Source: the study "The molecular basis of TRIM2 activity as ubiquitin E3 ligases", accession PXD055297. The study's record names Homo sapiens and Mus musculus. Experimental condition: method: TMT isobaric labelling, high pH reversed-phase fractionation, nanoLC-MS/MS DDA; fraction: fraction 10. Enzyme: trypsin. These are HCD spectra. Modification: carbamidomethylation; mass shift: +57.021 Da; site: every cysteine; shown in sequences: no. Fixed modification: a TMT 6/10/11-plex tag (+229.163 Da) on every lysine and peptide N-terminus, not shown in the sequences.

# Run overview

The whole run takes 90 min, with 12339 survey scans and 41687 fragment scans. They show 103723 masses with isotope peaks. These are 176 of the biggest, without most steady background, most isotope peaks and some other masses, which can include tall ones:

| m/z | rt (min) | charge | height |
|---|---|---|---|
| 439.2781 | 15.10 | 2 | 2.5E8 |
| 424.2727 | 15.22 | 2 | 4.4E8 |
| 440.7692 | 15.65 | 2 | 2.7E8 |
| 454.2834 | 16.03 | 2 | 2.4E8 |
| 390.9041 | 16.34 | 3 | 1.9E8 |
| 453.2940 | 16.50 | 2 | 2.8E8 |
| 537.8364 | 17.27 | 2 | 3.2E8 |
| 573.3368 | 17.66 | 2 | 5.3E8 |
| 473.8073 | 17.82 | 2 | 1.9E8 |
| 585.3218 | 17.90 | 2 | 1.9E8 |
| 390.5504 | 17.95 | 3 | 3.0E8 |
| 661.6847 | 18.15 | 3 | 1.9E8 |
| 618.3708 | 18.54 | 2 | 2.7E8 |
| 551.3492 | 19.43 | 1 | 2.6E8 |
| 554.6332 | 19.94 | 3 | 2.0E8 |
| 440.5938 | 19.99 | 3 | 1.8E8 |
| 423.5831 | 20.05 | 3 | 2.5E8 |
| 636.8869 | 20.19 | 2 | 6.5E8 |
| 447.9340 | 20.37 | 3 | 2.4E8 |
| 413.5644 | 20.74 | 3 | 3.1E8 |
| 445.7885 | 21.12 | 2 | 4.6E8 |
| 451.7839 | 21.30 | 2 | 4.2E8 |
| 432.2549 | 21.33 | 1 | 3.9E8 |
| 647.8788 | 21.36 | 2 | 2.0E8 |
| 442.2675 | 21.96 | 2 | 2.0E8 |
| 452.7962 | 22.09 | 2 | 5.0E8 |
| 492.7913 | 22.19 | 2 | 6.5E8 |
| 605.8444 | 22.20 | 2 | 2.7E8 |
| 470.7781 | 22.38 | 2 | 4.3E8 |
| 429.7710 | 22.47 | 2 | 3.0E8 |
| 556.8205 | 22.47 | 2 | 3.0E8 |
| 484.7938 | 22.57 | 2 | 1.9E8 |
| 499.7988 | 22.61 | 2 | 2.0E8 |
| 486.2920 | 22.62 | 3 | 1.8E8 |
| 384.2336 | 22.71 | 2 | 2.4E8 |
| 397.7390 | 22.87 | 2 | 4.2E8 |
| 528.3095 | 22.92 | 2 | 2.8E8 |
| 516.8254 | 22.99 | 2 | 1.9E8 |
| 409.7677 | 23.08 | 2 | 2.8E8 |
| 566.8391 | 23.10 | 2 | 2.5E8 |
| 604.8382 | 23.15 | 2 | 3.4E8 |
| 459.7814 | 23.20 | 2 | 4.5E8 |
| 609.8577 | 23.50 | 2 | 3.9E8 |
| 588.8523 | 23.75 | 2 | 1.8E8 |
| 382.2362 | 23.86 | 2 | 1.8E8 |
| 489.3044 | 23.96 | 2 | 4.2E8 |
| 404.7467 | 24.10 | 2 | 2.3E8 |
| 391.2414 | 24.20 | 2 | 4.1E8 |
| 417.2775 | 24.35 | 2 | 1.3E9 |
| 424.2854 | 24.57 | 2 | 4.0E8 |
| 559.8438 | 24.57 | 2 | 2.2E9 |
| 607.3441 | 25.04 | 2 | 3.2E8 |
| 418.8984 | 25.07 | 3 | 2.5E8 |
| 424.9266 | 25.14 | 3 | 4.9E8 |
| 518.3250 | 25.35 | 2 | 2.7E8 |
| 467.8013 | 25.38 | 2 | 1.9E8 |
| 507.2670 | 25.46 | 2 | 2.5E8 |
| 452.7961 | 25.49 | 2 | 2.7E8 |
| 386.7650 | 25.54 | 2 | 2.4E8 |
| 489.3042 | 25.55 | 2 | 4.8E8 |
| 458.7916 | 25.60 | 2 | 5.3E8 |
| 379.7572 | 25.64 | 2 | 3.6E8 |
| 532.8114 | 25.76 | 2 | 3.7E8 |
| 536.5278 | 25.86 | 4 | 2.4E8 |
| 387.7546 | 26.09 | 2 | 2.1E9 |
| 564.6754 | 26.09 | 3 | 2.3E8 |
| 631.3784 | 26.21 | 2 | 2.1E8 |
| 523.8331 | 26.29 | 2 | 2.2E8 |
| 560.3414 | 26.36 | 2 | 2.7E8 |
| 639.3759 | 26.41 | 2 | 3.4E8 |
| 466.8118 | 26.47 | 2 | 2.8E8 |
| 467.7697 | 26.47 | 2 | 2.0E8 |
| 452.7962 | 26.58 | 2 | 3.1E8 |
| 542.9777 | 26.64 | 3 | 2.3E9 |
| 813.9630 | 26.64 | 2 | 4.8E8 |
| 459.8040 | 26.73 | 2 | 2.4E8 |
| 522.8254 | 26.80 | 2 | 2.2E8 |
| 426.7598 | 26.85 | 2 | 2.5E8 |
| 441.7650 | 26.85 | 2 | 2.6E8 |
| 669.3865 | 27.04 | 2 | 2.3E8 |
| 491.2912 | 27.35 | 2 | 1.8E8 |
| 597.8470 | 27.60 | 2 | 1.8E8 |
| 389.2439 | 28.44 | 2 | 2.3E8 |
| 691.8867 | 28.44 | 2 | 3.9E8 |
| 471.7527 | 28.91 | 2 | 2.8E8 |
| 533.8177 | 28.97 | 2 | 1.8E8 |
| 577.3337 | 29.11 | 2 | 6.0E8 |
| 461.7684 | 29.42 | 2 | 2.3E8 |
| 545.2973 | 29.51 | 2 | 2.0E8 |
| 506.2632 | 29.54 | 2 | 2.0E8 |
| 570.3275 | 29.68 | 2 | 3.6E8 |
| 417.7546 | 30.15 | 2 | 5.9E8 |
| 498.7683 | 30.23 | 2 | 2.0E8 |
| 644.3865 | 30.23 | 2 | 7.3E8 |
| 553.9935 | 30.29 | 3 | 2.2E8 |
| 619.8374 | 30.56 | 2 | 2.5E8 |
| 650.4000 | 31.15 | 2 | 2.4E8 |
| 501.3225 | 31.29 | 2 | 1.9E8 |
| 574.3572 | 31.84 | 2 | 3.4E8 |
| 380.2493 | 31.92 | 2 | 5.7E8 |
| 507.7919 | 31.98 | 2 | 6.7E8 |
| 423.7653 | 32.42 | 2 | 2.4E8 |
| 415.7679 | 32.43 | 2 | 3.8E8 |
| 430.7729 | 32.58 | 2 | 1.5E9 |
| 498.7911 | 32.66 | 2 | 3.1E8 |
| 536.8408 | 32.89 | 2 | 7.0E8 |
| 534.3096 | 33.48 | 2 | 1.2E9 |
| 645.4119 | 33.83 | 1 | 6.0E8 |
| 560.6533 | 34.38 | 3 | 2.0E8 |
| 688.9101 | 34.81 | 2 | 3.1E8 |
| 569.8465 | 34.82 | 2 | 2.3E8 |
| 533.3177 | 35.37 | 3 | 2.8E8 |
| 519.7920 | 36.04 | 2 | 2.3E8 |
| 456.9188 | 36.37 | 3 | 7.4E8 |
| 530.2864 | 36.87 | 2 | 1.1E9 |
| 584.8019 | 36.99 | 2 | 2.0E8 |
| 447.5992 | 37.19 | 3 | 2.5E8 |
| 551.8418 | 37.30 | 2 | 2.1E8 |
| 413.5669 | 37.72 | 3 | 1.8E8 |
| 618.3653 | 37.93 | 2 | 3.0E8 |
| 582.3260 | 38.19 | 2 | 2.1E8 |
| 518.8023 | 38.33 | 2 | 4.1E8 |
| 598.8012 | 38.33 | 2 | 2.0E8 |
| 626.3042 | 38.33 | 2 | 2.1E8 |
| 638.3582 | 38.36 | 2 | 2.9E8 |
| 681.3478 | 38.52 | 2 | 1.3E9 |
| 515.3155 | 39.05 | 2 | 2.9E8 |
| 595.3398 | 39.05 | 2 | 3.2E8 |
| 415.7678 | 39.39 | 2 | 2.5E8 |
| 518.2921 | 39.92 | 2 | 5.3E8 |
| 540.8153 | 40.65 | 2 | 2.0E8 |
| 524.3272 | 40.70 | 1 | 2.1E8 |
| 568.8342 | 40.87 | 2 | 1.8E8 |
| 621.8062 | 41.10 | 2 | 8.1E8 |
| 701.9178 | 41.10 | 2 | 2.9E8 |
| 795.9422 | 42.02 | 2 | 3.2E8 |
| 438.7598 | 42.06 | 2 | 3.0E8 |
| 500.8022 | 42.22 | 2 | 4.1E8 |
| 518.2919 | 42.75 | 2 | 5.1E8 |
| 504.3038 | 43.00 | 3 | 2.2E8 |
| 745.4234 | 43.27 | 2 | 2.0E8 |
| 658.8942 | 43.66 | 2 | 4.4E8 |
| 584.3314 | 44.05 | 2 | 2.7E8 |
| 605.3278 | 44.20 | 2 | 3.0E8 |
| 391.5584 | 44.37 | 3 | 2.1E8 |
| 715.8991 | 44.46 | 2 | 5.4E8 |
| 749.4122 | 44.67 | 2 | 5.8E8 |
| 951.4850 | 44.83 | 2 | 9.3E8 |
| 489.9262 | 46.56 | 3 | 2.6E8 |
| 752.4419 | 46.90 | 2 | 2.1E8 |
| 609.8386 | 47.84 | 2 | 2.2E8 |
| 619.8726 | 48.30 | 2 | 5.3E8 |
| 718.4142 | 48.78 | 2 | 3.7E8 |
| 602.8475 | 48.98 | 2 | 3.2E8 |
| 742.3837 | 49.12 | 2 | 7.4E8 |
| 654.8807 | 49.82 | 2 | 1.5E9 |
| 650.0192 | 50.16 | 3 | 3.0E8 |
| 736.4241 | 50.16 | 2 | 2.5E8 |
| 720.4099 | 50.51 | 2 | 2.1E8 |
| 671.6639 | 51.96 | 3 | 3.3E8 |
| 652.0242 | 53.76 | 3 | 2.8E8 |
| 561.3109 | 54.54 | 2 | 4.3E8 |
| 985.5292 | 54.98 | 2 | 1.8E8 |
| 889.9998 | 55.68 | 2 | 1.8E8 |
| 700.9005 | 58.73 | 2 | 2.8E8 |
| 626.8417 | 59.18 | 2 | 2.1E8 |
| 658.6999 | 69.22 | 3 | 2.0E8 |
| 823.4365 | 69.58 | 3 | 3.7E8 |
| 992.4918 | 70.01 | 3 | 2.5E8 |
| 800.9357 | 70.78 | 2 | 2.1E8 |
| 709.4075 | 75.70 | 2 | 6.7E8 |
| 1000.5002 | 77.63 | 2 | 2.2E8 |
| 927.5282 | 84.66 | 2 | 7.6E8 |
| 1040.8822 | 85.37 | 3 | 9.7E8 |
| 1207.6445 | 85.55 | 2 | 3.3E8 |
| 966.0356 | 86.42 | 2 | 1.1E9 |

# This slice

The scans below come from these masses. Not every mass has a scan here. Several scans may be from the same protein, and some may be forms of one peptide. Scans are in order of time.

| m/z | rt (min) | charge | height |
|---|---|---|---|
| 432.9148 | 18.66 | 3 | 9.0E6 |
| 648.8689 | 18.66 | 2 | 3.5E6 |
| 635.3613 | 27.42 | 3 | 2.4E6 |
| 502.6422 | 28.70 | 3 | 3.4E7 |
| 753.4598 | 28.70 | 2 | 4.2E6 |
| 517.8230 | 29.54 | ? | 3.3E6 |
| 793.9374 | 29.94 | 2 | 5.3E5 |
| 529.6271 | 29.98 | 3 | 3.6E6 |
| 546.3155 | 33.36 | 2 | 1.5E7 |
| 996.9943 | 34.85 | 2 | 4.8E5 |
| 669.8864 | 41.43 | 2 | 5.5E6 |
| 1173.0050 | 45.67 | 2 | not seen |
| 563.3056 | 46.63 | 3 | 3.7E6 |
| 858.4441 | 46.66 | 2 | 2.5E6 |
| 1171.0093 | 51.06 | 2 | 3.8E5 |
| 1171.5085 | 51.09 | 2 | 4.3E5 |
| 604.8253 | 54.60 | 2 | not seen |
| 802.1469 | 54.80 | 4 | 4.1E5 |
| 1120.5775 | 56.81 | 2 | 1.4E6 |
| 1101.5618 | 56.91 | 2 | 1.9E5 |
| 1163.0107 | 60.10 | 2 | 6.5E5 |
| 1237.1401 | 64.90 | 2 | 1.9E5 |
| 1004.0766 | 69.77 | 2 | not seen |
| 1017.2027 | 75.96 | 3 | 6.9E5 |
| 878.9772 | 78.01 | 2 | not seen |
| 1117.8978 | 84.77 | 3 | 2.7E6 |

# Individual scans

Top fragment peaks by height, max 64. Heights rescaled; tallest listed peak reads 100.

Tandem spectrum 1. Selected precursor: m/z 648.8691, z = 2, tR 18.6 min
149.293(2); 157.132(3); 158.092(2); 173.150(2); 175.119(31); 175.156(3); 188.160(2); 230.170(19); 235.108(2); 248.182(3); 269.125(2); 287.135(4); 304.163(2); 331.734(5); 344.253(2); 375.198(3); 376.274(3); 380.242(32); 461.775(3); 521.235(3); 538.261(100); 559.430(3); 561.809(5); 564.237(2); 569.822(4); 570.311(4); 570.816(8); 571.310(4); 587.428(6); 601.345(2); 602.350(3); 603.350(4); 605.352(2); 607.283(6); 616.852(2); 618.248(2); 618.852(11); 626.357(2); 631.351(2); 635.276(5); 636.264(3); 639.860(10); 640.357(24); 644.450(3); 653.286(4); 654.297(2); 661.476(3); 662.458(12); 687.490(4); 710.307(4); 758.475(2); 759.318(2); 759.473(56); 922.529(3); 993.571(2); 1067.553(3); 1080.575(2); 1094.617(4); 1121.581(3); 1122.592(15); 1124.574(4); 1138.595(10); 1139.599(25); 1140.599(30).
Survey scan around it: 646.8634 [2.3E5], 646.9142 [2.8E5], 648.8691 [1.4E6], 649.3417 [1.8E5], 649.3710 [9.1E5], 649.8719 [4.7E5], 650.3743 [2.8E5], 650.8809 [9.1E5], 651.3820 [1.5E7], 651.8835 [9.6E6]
Peak identities: y1 = 175.119, y2 = 304.163, y3 = 375.198, y4 = 538.261, y5 = 653.286, y6 = 710.307, b1 = 587.428, b2 = 644.450, b3 = 759.473, b4 = 922.529, b4 2+ = 461.775, b5 = 993.571, b6 2+ = 561.809, y1-NH3 = 158.092, y2-NH3 = 287.135, y4-NH3 = 521.235, y5-H2O = 635.276, y5-NH3 = 636.264, a1 = 559.430, precursor-H2O 2+ = 639.860, precursor-NH3 2+ = 640.357, internal YA = 235.108, whole tag = 230.170
ID: KGN[+0.9840]YAER
Confidence: 0.99
From: Histone H2A.J (H2aj, Q8R1M2) (or a close relative)

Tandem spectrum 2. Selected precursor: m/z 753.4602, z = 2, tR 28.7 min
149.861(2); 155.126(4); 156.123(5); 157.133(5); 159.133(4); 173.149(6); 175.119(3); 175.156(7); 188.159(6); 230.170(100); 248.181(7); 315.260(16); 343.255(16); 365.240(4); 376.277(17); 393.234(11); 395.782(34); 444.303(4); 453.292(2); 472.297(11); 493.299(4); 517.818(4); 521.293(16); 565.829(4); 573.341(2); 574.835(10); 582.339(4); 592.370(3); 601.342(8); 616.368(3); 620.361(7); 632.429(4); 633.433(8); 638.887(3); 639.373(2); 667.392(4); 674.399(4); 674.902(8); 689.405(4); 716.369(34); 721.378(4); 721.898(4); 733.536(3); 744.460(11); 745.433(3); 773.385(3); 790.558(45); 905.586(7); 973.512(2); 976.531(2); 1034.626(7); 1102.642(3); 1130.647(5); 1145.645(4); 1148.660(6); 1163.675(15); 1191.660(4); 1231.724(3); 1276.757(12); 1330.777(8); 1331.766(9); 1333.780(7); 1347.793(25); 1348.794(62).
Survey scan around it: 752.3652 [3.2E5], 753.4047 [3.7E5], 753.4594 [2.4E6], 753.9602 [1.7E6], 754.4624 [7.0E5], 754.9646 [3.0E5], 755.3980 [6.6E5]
Peak identities: y1 = 376.277, y2 = 733.536, y3 = 790.558, y4 = 905.586, y4 2+ = 453.292, y5 = 1034.626, y5 2+ = 517.818, y6 = 1163.675, y6 2+ = 582.339, b1 = 343.255, b2 = 472.297, b3 = 601.342, b4 = 716.369, b5 = 773.385, b6 = 1130.647, b6 2+ = 565.829, a1 = 315.260, a2 = 444.303, a3 = 573.341, precursor-H2O 2+ = 744.460, whole tag = 230.170
ID: IEEDGKK
Confidence: 0.99
From: Eukaryotic translation initiation factor 3 subunit G (Eif3g, Q9Z1D1)

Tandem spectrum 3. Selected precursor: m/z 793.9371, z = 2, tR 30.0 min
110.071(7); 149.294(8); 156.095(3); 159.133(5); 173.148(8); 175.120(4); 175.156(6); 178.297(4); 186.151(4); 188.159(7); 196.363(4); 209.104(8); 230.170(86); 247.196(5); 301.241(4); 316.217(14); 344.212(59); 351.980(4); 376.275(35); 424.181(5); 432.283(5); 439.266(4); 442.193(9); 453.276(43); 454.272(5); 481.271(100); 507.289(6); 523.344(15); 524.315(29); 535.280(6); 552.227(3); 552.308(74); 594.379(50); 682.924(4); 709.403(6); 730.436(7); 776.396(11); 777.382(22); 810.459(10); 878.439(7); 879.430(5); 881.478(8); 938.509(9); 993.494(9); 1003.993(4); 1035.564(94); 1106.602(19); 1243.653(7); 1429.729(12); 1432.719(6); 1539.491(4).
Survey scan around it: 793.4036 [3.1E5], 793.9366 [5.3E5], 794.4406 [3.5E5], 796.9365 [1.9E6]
Peak identities: y1 = 376.275, y2 = 523.344, y3 = 594.379, y4 = 709.403, y5 = 810.459, y7 = 938.509, y8 = 1035.564, y9 = 1106.602, y10 = 1243.653, b1 = 344.212, b2 = 481.271, b3 = 552.308, b8 = 993.494, b3-NH3 = 535.280, a1 = 316.217, a2 = 453.276, a3 = 524.315, internal HA = 209.104, internal PGATD = 442.193, imm H = 110.071, whole tag = 230.170
ID: NHAPGATDAFK
Confidence: 0.99
From: DnaJ homolog subfamily B member 14 (Dnajb14, Q149L6)

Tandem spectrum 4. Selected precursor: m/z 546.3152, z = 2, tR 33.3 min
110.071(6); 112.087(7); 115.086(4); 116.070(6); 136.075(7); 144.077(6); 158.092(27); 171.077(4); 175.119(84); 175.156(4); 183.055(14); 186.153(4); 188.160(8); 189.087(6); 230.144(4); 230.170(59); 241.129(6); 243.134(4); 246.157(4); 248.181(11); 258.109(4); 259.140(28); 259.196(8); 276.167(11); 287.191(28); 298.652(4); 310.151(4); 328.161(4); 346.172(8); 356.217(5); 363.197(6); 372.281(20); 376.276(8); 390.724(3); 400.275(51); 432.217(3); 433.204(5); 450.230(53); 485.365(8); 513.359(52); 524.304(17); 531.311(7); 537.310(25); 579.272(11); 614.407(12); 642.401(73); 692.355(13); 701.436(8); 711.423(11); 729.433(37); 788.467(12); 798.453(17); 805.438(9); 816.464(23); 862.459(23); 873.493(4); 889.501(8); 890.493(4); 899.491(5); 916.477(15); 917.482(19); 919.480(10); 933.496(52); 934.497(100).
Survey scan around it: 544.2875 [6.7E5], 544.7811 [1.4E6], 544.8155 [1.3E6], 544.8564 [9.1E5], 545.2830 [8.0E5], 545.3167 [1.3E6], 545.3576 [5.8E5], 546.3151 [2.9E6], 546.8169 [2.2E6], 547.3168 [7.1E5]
Peak identities: y1 = 175.119, y2 = 276.167, y3 = 363.197, y4 = 450.230, y5 = 579.272, y6 = 692.355, y7 = 805.438, b1 = 287.191, b2 = 400.275, b3 = 513.359, b4 = 642.401, b5 = 729.433, b6 = 816.464, y1-NH3 = 158.092, y2-NH3 = 259.140, y3-NH3 = 346.172, y4-H2O = 432.217, y4-NH3 = 433.204, b5-H2O = 711.423, b6-H2O = 798.453, a1 = 259.196, a2 = 372.281, a3 = 485.365, a4 = 614.407, a5 = 701.436, a6 = 788.467, precursor-H2O 2+ = 537.310, internal ST-H2O = 171.077, internal ST = 189.087, internal LE = 243.134, internal LLE = 356.217, imm R-NH3 = 112.087, whole tag = 230.170
ID: GLLESSTR
Confidence: 0.99
From: Transmembrane protein 163 (Tmem163, Q8C996)

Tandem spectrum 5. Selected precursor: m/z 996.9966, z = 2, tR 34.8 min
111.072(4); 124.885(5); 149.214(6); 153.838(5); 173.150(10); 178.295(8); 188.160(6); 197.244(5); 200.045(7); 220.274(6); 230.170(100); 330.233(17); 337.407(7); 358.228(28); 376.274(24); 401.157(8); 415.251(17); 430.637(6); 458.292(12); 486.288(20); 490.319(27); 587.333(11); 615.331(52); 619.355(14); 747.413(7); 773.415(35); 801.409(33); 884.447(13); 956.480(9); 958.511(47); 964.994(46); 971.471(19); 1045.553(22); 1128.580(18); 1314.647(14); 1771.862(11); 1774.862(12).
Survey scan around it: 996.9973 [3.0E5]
Peak identities: y1 = 376.274, y2 = 490.319, y3 = 619.355, y4 = 747.413, y6 = 958.511, y7 = 1045.553, b1 = 358.228, b2 = 415.251, b3 = 486.288, b4 = 615.331, b5 = 801.409, y8-CH4SO = 1128.580, b6-CH4SO = 884.447, b7-CH4SO = 971.471, a1 = 330.233, a3 = 458.292, a4 = 587.333, a5 = 773.415, precursor-CH4SO 2+ = 964.994, whole tag = 230.170
ID: QGAEWM[+15.9949]SPNQENK
Confidence: 0.99
From: Protocadherin-9 (PCDH9, Q9HC56, Homo sapiens)

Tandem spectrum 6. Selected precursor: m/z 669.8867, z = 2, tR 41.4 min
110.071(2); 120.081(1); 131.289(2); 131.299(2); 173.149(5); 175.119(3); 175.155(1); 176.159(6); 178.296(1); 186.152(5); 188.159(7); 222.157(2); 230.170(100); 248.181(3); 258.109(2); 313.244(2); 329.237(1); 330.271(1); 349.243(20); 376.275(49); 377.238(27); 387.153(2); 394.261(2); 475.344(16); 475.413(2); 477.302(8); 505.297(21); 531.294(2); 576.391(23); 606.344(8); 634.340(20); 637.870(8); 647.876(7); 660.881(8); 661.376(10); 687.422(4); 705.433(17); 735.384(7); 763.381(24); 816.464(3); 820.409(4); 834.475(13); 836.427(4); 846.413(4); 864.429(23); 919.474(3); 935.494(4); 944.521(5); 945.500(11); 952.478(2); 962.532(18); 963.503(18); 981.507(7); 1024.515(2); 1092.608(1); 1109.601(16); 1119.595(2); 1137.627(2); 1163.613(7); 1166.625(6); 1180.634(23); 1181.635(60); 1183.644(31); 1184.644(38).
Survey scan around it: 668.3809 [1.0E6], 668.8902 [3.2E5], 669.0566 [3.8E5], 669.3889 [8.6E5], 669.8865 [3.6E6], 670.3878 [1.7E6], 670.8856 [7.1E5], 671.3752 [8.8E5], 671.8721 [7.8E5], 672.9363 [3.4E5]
Peak identities: y1 = 376.275, y2 = 475.344, y3 = 576.391, y4 = 705.433, y5 = 834.475, y6 = 962.532, b1 = 377.238, b2 = 505.297, b3 = 634.340, b4 = 763.381, b5 = 864.429, b6 = 963.503, y4-H2O = 687.422, y5-H2O = 816.464, y6-H2O = 944.521, b5-H2O = 846.413, a1 = 349.243, a2 = 477.302, a3 = 606.344, a4 = 735.384, precursor-H2O 2+ = 660.881, precursor-NH3 2+ = 661.376, internal QE = 258.109, internal QEE = 387.153, imm F = 120.081, whole tag = 230.170
ID: FQEETVK
Confidence: 0.99
From: La-related protein 1 (Larp1, Q6ZQ58)

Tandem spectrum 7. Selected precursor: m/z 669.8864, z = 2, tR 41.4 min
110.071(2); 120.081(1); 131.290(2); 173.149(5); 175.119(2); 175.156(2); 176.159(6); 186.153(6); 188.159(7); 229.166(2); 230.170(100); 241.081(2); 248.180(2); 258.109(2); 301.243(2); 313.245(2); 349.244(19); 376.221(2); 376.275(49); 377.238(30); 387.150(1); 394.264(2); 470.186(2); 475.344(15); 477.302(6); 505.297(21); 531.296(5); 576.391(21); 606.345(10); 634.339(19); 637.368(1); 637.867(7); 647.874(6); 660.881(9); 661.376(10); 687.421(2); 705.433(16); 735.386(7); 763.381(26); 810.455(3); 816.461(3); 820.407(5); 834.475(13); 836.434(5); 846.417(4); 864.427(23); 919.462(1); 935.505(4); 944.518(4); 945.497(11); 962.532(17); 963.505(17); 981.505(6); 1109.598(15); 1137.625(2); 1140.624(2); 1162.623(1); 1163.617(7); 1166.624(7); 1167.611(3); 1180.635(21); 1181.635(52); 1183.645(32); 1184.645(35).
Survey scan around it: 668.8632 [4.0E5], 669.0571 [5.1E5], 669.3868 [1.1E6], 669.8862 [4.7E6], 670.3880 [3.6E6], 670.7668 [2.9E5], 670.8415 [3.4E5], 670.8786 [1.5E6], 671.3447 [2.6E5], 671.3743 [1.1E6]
Same precursor as scan 6 and at about the same time. The peaks in common include that scan's b5, b6, y1, y2, y3, y4, y5 and y6.
Peak identities: y1 = 376.275, y2 = 475.344, y3 = 576.391, y4 = 705.433, y5 = 834.475, y6 = 962.532, b1 = 377.238, b2 = 505.297, b3 = 634.339, b4 = 763.381, b5 = 864.427, b6 = 963.505, y4-H2O = 687.421, y5-H2O = 816.461, y6-H2O = 944.518, b5-H2O = 846.417, a1 = 349.244, a2 = 477.302, a3 = 606.345, a4 = 735.386, a5 = 836.434, a6 = 935.505, precursor-H2O 2+ = 660.881, precursor-NH3 2+ = 661.376, internal QE = 258.109, internal QEE = 387.150, imm F = 120.081, whole tag = 230.170
ID: FQEETVK
Confidence: 0.99
From: La-related protein 1 (Larp1, Q6ZQ58)

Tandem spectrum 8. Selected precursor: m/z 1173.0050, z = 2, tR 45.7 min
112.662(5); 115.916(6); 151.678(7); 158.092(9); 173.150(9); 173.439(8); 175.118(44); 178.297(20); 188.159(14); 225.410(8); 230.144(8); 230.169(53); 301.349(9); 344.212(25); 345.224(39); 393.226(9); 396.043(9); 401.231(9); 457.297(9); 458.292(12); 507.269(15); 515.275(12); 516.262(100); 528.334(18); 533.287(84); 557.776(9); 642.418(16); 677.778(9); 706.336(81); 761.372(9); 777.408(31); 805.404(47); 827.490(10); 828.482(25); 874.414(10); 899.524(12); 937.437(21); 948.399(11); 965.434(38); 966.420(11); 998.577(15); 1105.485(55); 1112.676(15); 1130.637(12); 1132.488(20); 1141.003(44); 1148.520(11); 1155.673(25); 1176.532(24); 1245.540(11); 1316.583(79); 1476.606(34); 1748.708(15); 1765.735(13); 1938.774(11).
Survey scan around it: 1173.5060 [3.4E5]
Peak identities: y1 = 175.118, y3 = 393.226, y4 = 507.269, b1 = 344.212, b2 = 401.231, b3 = 516.262, b4 = 706.336, b5 = 805.404, b6 = 965.434, b8 = 1176.532, y1-NH3 = 158.092, y7-CH4SO = 761.372, y10-CH4SO = 1105.485, y12-CH4SO = 1316.583, y13-CH4SO = 1476.606, b6-NH3 = 948.399, a5 = 777.408, a6 = 937.437, precursor-CH4SO 2+ = 1141.003, whole tag = 230.169
ID: NGDW[+3.9949]VCPNPSCGNM[+15.9949]NFAR
Confidence: 0.85
Runners-up: NGDW[+3.9949]VCPNP[+15.9949]SCGNMNFAR, 0.05
From: TAF15 RNA polymerase II, TATA box binding protein (TBP)-associated factor (Taf15, Q8BQ46)

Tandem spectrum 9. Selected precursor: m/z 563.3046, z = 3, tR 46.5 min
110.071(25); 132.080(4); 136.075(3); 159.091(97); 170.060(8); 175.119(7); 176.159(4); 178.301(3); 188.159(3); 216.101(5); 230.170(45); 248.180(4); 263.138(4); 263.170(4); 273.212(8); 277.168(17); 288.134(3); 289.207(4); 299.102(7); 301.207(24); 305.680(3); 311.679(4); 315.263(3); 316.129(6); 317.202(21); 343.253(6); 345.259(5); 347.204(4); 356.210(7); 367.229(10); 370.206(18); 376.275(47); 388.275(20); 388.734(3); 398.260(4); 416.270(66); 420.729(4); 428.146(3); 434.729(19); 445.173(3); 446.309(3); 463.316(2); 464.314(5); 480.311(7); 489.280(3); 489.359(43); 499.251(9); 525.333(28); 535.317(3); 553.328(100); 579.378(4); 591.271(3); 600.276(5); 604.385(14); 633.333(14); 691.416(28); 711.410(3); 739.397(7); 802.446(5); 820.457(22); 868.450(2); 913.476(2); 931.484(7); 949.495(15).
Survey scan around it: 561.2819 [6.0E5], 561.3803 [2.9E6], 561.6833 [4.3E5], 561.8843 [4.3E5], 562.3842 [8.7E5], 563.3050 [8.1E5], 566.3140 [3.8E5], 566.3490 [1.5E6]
Peak identities: y1 = 376.275, y2 = 489.359, y3 = 604.385, y4 = 691.416, y5 = 820.457, y6 = 949.495, b1 = 317.202, b2 = 416.270, b3 = 553.328, b3 2+ = 277.168, b4 2+ = 370.206, b5 = 868.450, b5 2+ = 434.729, b6 2+ = 499.251, b8 2+ = 600.276, y5-H2O = 802.446, y6-H2O = 931.484, b2-H2O = 398.260, b3-H2O = 535.317, b8-H2O 2+ = 591.271, a1 = 289.207, a2 = 388.275, a3 = 525.333, internal WE-CO = 288.134, internal WE = 316.129, internal WEE = 445.173, imm H = 110.071, imm W = 159.091, whole tag = 230.170
ID: SVHWEESDIK
Confidence: 0.99
From: Transmembrane 9 superfamily member 4 (Tm9sf4, Q8BH24)

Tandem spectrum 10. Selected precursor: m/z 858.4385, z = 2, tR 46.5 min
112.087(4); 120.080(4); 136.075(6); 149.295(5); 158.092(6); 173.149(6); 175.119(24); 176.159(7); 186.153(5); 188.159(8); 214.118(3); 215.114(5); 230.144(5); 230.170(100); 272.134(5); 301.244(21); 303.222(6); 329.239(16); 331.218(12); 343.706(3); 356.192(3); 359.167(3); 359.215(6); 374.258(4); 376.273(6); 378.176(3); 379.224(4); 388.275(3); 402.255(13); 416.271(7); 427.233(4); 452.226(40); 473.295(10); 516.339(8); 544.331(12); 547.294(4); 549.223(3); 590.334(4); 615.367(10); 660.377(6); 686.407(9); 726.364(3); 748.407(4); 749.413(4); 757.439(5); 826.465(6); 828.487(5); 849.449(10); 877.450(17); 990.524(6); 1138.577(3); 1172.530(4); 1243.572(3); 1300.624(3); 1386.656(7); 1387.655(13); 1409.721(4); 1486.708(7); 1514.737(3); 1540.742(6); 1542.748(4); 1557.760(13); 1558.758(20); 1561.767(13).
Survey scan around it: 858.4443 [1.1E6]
Peak identities: y1 = 175.119, y13 = 1386.656, b1 = 329.239, b2 = 416.271, b4 = 590.334, b6 = 748.407, b7 = 877.450, b8 = 990.524, b13 = 1540.742, y1-NH3 = 158.092, y2-NH3 = 272.134, y3-NH3 = 359.167, a1 = 301.244, a2 = 388.275, a7 = 849.449, imm R-NH3 = 112.087, imm F = 120.080, whole tag = 230.170, b6 iso1 = 749.413, y13 iso1 = 1387.655
ID: VSSSTGEIFTTSNR at M+1
Confidence: 0.25
Runners-up: VSSSTGEIFTTSN[+0.9840]R, 0.25; none of these, 0.50
From: Protocadherin-9 (PCDH9, Q9HC56, Homo sapiens), if the peptide is right

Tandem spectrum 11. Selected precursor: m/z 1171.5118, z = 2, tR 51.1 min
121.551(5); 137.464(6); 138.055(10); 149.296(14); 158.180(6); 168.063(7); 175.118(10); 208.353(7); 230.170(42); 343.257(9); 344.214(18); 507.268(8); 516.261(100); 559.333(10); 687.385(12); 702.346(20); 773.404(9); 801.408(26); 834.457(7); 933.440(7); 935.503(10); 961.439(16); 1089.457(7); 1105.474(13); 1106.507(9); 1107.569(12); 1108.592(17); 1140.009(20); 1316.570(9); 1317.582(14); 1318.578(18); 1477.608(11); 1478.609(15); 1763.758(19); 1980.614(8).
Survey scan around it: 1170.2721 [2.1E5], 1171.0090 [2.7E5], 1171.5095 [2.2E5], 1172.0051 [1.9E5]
Peak identities: y1 = 175.118, y4 = 507.268, b1 = 344.214, b3 = 516.261, b4 = 702.346, b5 = 801.408, b6 = 961.439, y12-CH4SO = 1316.570, a6 = 933.440, whole tag = 230.170, y12-CH4SO iso1 = 1317.582, y12-CH4SO iso2 = 1318.578
ID: NGDWVCPNPSCGNM[+15.9949]NFAR at M+1
Confidence: 0.80
Runners-up: none of these, 0.20
From: TAF15 RNA polymerase II, TATA box binding protein (TBP)-associated factor (Taf15, Q8BQ46), if the peptide is right

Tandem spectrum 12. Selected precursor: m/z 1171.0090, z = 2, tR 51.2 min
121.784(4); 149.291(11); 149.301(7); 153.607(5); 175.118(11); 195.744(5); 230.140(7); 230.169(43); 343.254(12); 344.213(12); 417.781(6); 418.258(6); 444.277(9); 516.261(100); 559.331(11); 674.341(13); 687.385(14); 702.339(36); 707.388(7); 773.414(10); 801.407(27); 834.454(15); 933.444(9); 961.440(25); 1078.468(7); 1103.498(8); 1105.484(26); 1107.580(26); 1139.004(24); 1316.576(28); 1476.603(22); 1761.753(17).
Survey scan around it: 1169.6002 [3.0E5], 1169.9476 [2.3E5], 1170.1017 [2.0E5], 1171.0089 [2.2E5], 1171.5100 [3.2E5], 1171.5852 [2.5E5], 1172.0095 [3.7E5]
Against scan 8, this peptide measures about 3.99 Da lighter. Shared peaks include scan 8's b1, b3 and y1. Moved by the same mass: scan 8's b4 to 702.339, b5 to 801.407, b6 to 961.440.
Peak identities: y1 = 175.118, b1 = 344.213, b3 = 516.261, b4 = 702.339, b5 = 801.407, b6 = 961.440, y10-CH4SO = 1105.484, y12-CH4SO = 1316.576, y13-CH4SO = 1476.603, y15-CH4SO = 1761.753, a4 = 674.341, a5 = 773.414, a6 = 933.444, precursor-CH4SO 2+ = 1139.004, whole tag = 230.169
ID: NGDWVCPNPSCGNM[+15.9949]NFAR
Confidence: 0.90
From: TAF15 RNA polymerase II, TATA box binding protein (TBP)-associated factor (Taf15, Q8BQ46)

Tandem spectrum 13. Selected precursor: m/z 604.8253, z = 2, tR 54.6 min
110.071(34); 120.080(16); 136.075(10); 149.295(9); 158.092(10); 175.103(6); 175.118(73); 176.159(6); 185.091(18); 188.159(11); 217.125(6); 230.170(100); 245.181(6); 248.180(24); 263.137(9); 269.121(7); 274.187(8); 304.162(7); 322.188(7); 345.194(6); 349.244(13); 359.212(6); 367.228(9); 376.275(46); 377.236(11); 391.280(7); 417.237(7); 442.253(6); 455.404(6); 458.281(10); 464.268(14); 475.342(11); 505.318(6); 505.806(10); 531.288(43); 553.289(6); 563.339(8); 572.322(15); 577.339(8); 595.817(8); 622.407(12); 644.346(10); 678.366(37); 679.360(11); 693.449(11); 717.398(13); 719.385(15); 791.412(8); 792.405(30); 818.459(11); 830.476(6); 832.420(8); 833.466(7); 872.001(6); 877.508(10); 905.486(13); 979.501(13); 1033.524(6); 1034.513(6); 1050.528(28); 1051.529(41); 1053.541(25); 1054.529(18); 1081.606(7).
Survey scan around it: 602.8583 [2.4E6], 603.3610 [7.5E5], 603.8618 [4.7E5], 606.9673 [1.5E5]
Peak identities: y1 = 175.118, y2 = 304.162, y4 = 531.288, y7 = 832.420, b1 = 377.236, b2 = 464.268, b3 = 563.339, b4 = 678.366, b5 = 792.405, b6 = 905.486, y1-NH3 = 158.092, a1 = 349.244, precursor-H2O 2+ = 595.817, imm F = 120.080, whole tag = 230.170
ID: FSVDNLER
Confidence: 0.99
From: La-related protein 1 (Larp1, Q6ZQ58)

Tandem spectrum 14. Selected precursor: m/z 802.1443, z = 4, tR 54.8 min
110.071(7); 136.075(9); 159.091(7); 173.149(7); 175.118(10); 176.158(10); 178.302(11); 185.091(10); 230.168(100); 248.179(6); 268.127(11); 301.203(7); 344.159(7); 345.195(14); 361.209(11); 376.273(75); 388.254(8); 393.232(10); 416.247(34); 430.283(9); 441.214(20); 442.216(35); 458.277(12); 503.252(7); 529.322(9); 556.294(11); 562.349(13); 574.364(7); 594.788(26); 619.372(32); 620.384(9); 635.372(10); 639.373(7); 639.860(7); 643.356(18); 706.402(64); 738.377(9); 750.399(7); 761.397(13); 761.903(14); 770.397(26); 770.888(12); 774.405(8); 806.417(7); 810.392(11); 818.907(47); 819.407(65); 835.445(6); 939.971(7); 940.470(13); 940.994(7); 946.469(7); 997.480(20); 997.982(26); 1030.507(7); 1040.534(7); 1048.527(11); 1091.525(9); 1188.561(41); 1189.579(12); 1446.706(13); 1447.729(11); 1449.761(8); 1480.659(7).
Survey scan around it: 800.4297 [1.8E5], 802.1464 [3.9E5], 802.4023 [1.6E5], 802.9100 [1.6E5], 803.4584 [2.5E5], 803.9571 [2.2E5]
Peak identities: y1 = 376.273, y2 = 562.349, y3 = 619.372, y4 = 706.402, y5 = 835.445, b1 = 345.195, b2 = 458.277, b4 = 643.356, b5 = 806.417, b9 2+ = 761.397, b10 2+ = 818.907, b12 2+ = 939.971, b13 2+ = 997.480, y6-H2O = 946.469, b10-NH3 2+ = 810.392, a2 = 430.283, imm Y = 136.075, imm W = 159.091, whole tag = 230.168, b9 2+ iso1 = 761.903, b10 2+ iso1 = 819.407, b12 2+ iso1 = 940.470, b13 2+ iso1 = 997.982
ID: DIANYNKEDDIEDTM[+15.9949]EESGWK
Confidence: 0.99
From: Transmembrane 9 superfamily member 4 (Tm9sf4, Q8BH24)

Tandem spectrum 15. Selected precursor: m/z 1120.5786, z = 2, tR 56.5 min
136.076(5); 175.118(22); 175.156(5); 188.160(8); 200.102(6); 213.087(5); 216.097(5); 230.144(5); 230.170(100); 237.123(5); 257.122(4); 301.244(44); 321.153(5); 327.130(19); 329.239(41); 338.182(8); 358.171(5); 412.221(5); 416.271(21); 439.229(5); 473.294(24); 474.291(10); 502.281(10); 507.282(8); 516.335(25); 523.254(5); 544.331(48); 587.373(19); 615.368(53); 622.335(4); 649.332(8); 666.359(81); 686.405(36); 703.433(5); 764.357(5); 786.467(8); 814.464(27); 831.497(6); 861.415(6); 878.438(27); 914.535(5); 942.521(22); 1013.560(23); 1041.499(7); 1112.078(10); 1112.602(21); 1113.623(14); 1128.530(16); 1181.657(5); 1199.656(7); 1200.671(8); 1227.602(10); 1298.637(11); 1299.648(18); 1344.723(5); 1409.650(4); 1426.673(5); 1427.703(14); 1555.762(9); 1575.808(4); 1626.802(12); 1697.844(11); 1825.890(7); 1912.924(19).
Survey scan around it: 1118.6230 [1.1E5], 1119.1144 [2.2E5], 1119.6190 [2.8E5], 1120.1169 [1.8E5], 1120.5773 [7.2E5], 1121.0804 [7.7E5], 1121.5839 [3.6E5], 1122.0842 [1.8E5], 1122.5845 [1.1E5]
Peak identities: y1 = 175.118, y2 = 338.182, y3 = 439.229, y5 = 666.359, y7 = 878.438, y8 = 1041.499, y9 = 1128.530, y10 = 1227.602, y11 = 1298.637, b1 = 329.239, b2 = 416.271, b3 = 473.294, b4 = 544.331, b5 = 615.368, b6 = 686.405, b7 = 814.464, b8 = 942.521, b9 = 1013.560, b11 = 1199.656, y2-NH3 = 321.153, y5-NH3 = 649.332, y6-NH3 = 764.357, y7-NH3 = 861.415, b11-H2O = 1181.657, b12-H2O = 1344.723, a1 = 301.244, a4 = 516.335, a5 = 587.373, a7 = 786.467, precursor-NH3 2+ = 1112.078, internal AQ = 200.102, internal PD = 213.087, internal SGA = 216.097, internal QQ = 257.122, internal PDN = 327.130, imm Y = 136.076, whole tag = 230.170
ID: VSGAAAQQAVSYPDNLTYR
Confidence: 0.99
From: Diacylglycerol O-acyltransferase 1 (Dgat1, Q9Z2A7)

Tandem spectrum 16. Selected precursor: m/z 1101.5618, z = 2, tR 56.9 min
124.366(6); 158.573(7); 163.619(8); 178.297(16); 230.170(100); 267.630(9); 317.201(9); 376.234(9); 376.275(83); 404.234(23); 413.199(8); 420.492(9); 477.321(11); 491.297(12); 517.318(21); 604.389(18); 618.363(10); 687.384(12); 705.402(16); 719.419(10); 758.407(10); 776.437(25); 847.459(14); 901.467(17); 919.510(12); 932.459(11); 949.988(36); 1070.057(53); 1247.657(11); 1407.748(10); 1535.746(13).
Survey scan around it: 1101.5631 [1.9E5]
Peak identities: y1 = 376.275, y2 = 491.297, y3 = 604.389, y4 = 719.419, b1 = 317.201, b2 = 404.234, b3 = 517.318, b4 = 618.363, b5 = 705.402, b6 = 776.437, b7 = 847.459, b5-H2O = 687.384, a2 = 376.234, whole tag = 230.170
ID: SSITSAASSM[+15.9949]DSLDIDK
Confidence: 0.99
From: Ras association (RalGDS/AF-6) and pleckstrin homology domains 1 (Raph1, F2Z3U3)

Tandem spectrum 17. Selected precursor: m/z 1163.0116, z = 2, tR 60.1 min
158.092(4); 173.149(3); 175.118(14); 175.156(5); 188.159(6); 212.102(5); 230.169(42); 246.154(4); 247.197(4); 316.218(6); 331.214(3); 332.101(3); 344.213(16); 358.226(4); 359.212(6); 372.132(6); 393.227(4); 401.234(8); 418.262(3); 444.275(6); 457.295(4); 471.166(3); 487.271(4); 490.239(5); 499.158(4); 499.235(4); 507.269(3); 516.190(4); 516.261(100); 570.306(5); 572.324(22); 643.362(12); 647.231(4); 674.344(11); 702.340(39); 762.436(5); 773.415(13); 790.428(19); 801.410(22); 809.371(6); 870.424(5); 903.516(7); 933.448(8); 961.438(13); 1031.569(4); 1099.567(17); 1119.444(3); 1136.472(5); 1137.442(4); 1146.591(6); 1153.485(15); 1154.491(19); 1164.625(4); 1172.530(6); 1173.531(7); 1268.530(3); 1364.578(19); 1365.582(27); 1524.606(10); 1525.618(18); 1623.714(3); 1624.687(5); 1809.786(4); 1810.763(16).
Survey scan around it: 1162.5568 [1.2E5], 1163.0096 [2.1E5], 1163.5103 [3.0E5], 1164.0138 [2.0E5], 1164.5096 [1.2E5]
Relative to scan 12, the neutral mass is about 15.99 Da lighter. The peaks in common include that scan's b1, b3, b4, b5, b6 and y1.
Peak identities: y1 = 175.118, y2 = 246.154, y3 = 393.227, y4 = 507.269, y7 = 809.371, y10 = 1153.485, y12 = 1364.578, y13 = 1524.606, y15 = 1809.786, b1 = 344.213, b2 = 401.234, b3 = 516.261, b4 = 702.340, b5 = 801.410, b6 = 961.438, b8 = 1172.530, y1-NH3 = 158.092, y4-NH3 = 490.239, y10-NH3 = 1136.472, b3-NH3 = 499.235, a1 = 316.218, a4 = 674.344, a5 = 773.415, a6 = 933.448, precursor-NH3 2+ = 1154.491, internal PN = 212.102, internal CGN = 332.101, internal CPN = 372.132, internal PSCGN = 516.190, internal PSCGNM = 647.231, whole tag = 230.169, b8 iso1 = 1173.531, y12 iso1 = 1365.582, y13 iso1 = 1525.618
ID: NGDWVCPNPSCGNMNFAR
Confidence: 0.99
From: TAF15 RNA polymerase II, TATA box binding protein (TBP)-associated factor (Taf15, Q8BQ46)

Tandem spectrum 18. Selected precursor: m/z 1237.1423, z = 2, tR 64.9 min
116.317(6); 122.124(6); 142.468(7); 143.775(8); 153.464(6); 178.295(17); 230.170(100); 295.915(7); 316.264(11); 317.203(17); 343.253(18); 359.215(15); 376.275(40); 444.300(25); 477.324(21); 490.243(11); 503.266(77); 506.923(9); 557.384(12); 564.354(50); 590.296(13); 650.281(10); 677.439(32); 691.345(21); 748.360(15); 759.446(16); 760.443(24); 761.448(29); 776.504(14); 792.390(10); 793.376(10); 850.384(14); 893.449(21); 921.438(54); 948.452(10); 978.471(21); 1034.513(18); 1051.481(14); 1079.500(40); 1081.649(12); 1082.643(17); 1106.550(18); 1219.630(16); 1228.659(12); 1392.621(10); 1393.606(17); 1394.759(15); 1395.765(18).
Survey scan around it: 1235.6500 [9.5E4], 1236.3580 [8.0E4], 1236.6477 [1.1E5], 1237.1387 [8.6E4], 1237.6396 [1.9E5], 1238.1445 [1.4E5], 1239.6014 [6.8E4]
Peak identities: y1 = 376.275, y2 = 477.324, y3 = 564.354, y4 = 677.439, y5 = 776.504, y8 = 1081.649, y11 = 1394.759, b1 = 317.203, b3 = 503.266, b4 = 590.296, b5 = 691.345, b6 = 792.390, b7 = 921.438, b8 = 978.471, b9 = 1079.500, b12 = 1392.621, y18-H2O 2+ = 1034.513, whole tag = 230.170, y11 iso1 = 1395.765
ID: SADSTTEGTPTDGFTVLSTK
Confidence: 0.99
From: Core histone macro-H2A.1 (Macroh2a1, Q9QZQ8)

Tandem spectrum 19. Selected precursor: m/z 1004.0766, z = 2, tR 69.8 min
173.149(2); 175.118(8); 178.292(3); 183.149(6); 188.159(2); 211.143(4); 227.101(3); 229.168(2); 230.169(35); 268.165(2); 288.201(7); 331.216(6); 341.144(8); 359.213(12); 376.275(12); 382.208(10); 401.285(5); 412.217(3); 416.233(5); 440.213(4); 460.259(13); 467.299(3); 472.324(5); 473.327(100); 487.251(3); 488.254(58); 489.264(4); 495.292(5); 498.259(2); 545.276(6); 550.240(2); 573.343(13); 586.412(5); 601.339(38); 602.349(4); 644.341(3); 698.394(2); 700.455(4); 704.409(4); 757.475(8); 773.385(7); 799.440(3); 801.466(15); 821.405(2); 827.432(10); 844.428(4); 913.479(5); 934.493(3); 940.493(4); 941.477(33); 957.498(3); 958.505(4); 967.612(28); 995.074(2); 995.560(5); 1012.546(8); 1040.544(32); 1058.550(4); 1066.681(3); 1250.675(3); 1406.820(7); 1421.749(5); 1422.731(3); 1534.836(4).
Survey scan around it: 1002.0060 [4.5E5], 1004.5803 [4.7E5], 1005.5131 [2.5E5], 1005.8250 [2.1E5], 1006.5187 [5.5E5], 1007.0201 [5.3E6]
Peak identities: y1 = 376.275, y2 = 473.327, y3 = 586.412, y4 = 700.455, y5 = 757.475, y7 = 967.612, y8 = 1066.681, y11 = 1406.820, b1 = 359.213, b2 = 488.254, b3 = 601.339, b4 = 698.394, b5 = 827.432, b6 = 941.477, b7 = 1040.544, b9 = 1250.675, b11 = 1421.749, b12 = 1534.836, a1 = 331.216, a2 = 460.259, a3 = 573.343, a5 = 799.440, a6 = 913.479, a7 = 1012.546, precursor-H2O 2+ = 995.074, precursor-NH3 2+ = 995.560, internal LP-CO = 183.149, internal LP = 211.143, internal PE = 227.101, internal PIG = 268.165, internal PEN = 341.144, internal PIGN = 382.208, internal PENV = 440.213, internal PIGNI = 495.292, whole tag = 230.169
ID: EELPENVPIGNIPK
Confidence: 0.99
From: Protocadherin-9 (PCDH9, Q9HC56, Homo sapiens)

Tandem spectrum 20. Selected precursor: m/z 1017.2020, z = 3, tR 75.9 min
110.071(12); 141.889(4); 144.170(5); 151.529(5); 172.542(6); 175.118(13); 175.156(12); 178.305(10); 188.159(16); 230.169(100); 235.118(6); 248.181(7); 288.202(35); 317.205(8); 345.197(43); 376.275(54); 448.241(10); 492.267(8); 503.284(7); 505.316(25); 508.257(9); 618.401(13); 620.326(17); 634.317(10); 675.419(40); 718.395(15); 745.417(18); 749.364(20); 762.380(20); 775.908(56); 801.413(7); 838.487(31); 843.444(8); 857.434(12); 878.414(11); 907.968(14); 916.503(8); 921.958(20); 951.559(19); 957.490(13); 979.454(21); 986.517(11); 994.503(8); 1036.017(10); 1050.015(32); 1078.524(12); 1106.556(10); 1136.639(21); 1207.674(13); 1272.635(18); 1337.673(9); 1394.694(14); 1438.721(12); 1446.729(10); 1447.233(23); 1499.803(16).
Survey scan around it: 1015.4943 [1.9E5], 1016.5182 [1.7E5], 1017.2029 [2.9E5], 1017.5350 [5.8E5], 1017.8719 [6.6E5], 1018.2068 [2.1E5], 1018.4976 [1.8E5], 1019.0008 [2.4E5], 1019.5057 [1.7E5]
Peak identities: y1 = 376.275, y2 = 505.316, y3 = 618.401, y4 = 675.419, y5 = 838.487, y6 = 951.559, y8 = 1136.639, y9 = 1207.674, y11 = 1499.803, b1 = 345.197, b2 = 492.267, b3 = 620.326, b4 = 749.364, b5 = 878.414, b6 = 979.454, b7 = 1078.524, b8 2+ = 718.395, b9 2+ = 775.908, b10 2+ = 857.434, b11 2+ = 921.958, b12 2+ = 957.490, b14 2+ = 1050.015, b15 2+ = 1106.556, b19 2+ = 1337.673, a1 = 317.205, whole tag = 230.169
ID: DFQEETVKDYEAGQLYGLEK
Confidence: 0.99
From: La-related protein 1 (Larp1, Q6ZQ58)

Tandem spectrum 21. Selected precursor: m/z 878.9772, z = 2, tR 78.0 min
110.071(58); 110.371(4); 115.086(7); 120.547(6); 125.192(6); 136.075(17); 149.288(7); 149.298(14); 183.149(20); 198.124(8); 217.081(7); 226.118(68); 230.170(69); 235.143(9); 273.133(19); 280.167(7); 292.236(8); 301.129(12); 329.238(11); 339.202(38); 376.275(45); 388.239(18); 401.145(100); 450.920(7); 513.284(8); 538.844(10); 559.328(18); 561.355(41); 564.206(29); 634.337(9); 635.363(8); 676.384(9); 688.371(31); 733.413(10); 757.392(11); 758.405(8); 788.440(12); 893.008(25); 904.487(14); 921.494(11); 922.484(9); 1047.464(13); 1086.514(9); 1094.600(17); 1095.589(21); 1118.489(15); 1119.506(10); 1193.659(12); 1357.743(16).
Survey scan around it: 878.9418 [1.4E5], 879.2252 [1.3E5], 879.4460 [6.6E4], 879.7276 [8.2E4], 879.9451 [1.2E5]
Peak identities: nothing assigned
ID: none found

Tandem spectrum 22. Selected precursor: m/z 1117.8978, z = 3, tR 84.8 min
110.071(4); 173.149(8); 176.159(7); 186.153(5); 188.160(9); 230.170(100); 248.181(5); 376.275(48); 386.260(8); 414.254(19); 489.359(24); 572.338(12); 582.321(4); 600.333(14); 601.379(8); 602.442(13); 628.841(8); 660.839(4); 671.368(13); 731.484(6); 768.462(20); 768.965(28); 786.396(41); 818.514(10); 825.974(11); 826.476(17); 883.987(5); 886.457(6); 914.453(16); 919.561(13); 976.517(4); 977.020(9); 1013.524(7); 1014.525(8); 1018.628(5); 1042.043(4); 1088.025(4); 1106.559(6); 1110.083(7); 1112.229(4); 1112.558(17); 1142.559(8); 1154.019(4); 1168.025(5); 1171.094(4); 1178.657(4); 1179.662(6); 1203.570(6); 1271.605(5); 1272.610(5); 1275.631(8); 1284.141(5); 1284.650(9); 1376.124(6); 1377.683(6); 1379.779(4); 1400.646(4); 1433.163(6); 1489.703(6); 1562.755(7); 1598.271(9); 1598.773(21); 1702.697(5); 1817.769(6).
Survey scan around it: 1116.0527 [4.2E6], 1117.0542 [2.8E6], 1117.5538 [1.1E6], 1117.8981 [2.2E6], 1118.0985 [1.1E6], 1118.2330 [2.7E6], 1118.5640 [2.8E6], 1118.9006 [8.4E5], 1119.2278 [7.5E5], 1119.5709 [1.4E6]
Peak identities: y1 = 376.275, y2 = 489.359, y3 = 602.442, y4 = 731.484, y5 = 818.514, y6 = 919.561, y7 = 1018.628, y8 = 1178.657, y9 2+ = 768.462, y10 2+ = 825.974, y13 2+ = 976.517, b2 = 414.254, b3 = 600.333, b4 = 671.368, b5 = 786.396, b6 = 914.453, b7 = 1013.524, b8 = 1142.559, b9 = 1271.605, b10 = 1400.646, b3-H2O = 582.321, a2 = 386.260, a3 = 572.338, a6 = 886.457, precursor-NH3 3+ = 1112.229, whole tag = 230.170, y9 2+ iso1 = 768.965, y10 2+ iso1 = 826.476, y13 2+ iso1 = 977.020, b7 iso1 = 1014.525, y8 iso1 = 1179.662, b9 iso1 = 1272.610
ID: PSWADQVEEEGEDDKCVTSELLK
Confidence: 0.99
From: Eukaryotic translation initiation factor 3 subunit G (Eif3g, Q9Z1D1)

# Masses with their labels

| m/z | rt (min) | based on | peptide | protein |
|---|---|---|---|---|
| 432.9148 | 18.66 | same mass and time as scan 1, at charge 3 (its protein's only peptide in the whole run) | KGN[+0.9840]YAER | H2aj (or a close relative) (rests on one peptide) |
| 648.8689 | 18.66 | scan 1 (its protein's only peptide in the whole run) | KGN[+0.9840]YAER | H2aj (or a close relative) (rests on one peptide) |
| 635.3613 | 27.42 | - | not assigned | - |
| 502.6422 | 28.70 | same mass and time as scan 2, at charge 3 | IEEDGKK | Eif3g |
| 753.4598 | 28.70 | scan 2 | IEEDGKK | Eif3g |
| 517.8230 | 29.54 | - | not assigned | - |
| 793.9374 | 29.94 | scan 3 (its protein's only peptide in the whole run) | NHAPGATDAFK | Dnajb14 (rests on one peptide) |
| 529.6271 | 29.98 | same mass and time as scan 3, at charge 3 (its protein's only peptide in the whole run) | NHAPGATDAFK | Dnajb14 (rests on one peptide) |
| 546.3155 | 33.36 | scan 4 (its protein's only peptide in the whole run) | GLLESSTR | Tmem163 (rests on one peptide) |
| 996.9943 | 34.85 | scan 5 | QGAEWM[+15.9949]SPNQENK | PCDH9 |
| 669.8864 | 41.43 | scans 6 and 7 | FQEETVK | Larp1 |
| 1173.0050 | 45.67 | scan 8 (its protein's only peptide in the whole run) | NGDW[+3.9949]VCPNPSCGNM[+15.9949]NFAR (site uncertain) | Taf15 (rests on one peptide) |
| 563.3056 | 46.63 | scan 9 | SVHWEESDIK | Tm9sf4 |
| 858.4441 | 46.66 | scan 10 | VSSSTGEIFTTSNR at M+1 (only a guess) | PCDH9, if the peptide is right |
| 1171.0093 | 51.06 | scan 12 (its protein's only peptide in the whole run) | NGDWVCPNPSCGNM[+15.9949]NFAR | Taf15 (rests on one peptide) |
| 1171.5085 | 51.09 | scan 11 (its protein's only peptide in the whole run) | NGDWVCPNPSCGNM[+15.9949]NFAR at M+1 (uncertain) | Taf15, if the peptide is right (rests on one peptide) |
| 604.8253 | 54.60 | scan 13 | FSVDNLER | Larp1 |
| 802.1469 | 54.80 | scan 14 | DIANYNKEDDIEDTM[+15.9949]EESGWK | Tm9sf4 |
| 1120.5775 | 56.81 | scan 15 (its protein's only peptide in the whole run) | VSGAAAQQAVSYPDNLTYR | Dgat1 (rests on one peptide) |
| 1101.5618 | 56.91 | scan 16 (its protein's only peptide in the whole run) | SSITSAASSM[+15.9949]DSLDIDK | Raph1 (rests on one peptide) |
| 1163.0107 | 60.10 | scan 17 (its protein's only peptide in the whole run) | NGDWVCPNPSCGNMNFAR | Taf15 (rests on one peptide) |
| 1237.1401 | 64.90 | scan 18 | SADSTTEGTPTDGFTVLSTK | Macroh2a1 |
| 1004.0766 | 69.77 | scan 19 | EELPENVPIGNIPK | PCDH9 |
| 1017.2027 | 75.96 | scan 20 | DFQEETVKDYEAGQLYGLEK | Larp1 |
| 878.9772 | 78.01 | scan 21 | not assigned | - |
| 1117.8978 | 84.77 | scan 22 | PSWADQVEEEGEDDKCVTSELLK | Eif3g |

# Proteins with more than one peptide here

- Scans 2 and 22: 2 peptides of Eukaryotic translation initiation factor 3 subunit G (Eif3g, Q9Z1D1). These scans cover residues 10-32 and 72-78 of its 320 residues.
- Scans 5 and 19: 2 peptides of Protocadherin-9 (PCDH9, Q9HC56, Homo sapiens). These scans cover residues 32-45 and 852-864 of its 1237 residues. Scan 10 may belong here too.
- Scans 6, 7, 13 and 20: 3 peptides of La-related protein 1 (Larp1, Q6ZQ58). These scans cover residues 390-397 and 950-969 of its 1072 residues.
- Scans 9 and 14: 2 peptides of Transmembrane 9 superfamily member 4 (Tm9sf4, Q8BH24). These scans cover residues 254-263 and 309-329 of its 643 residues.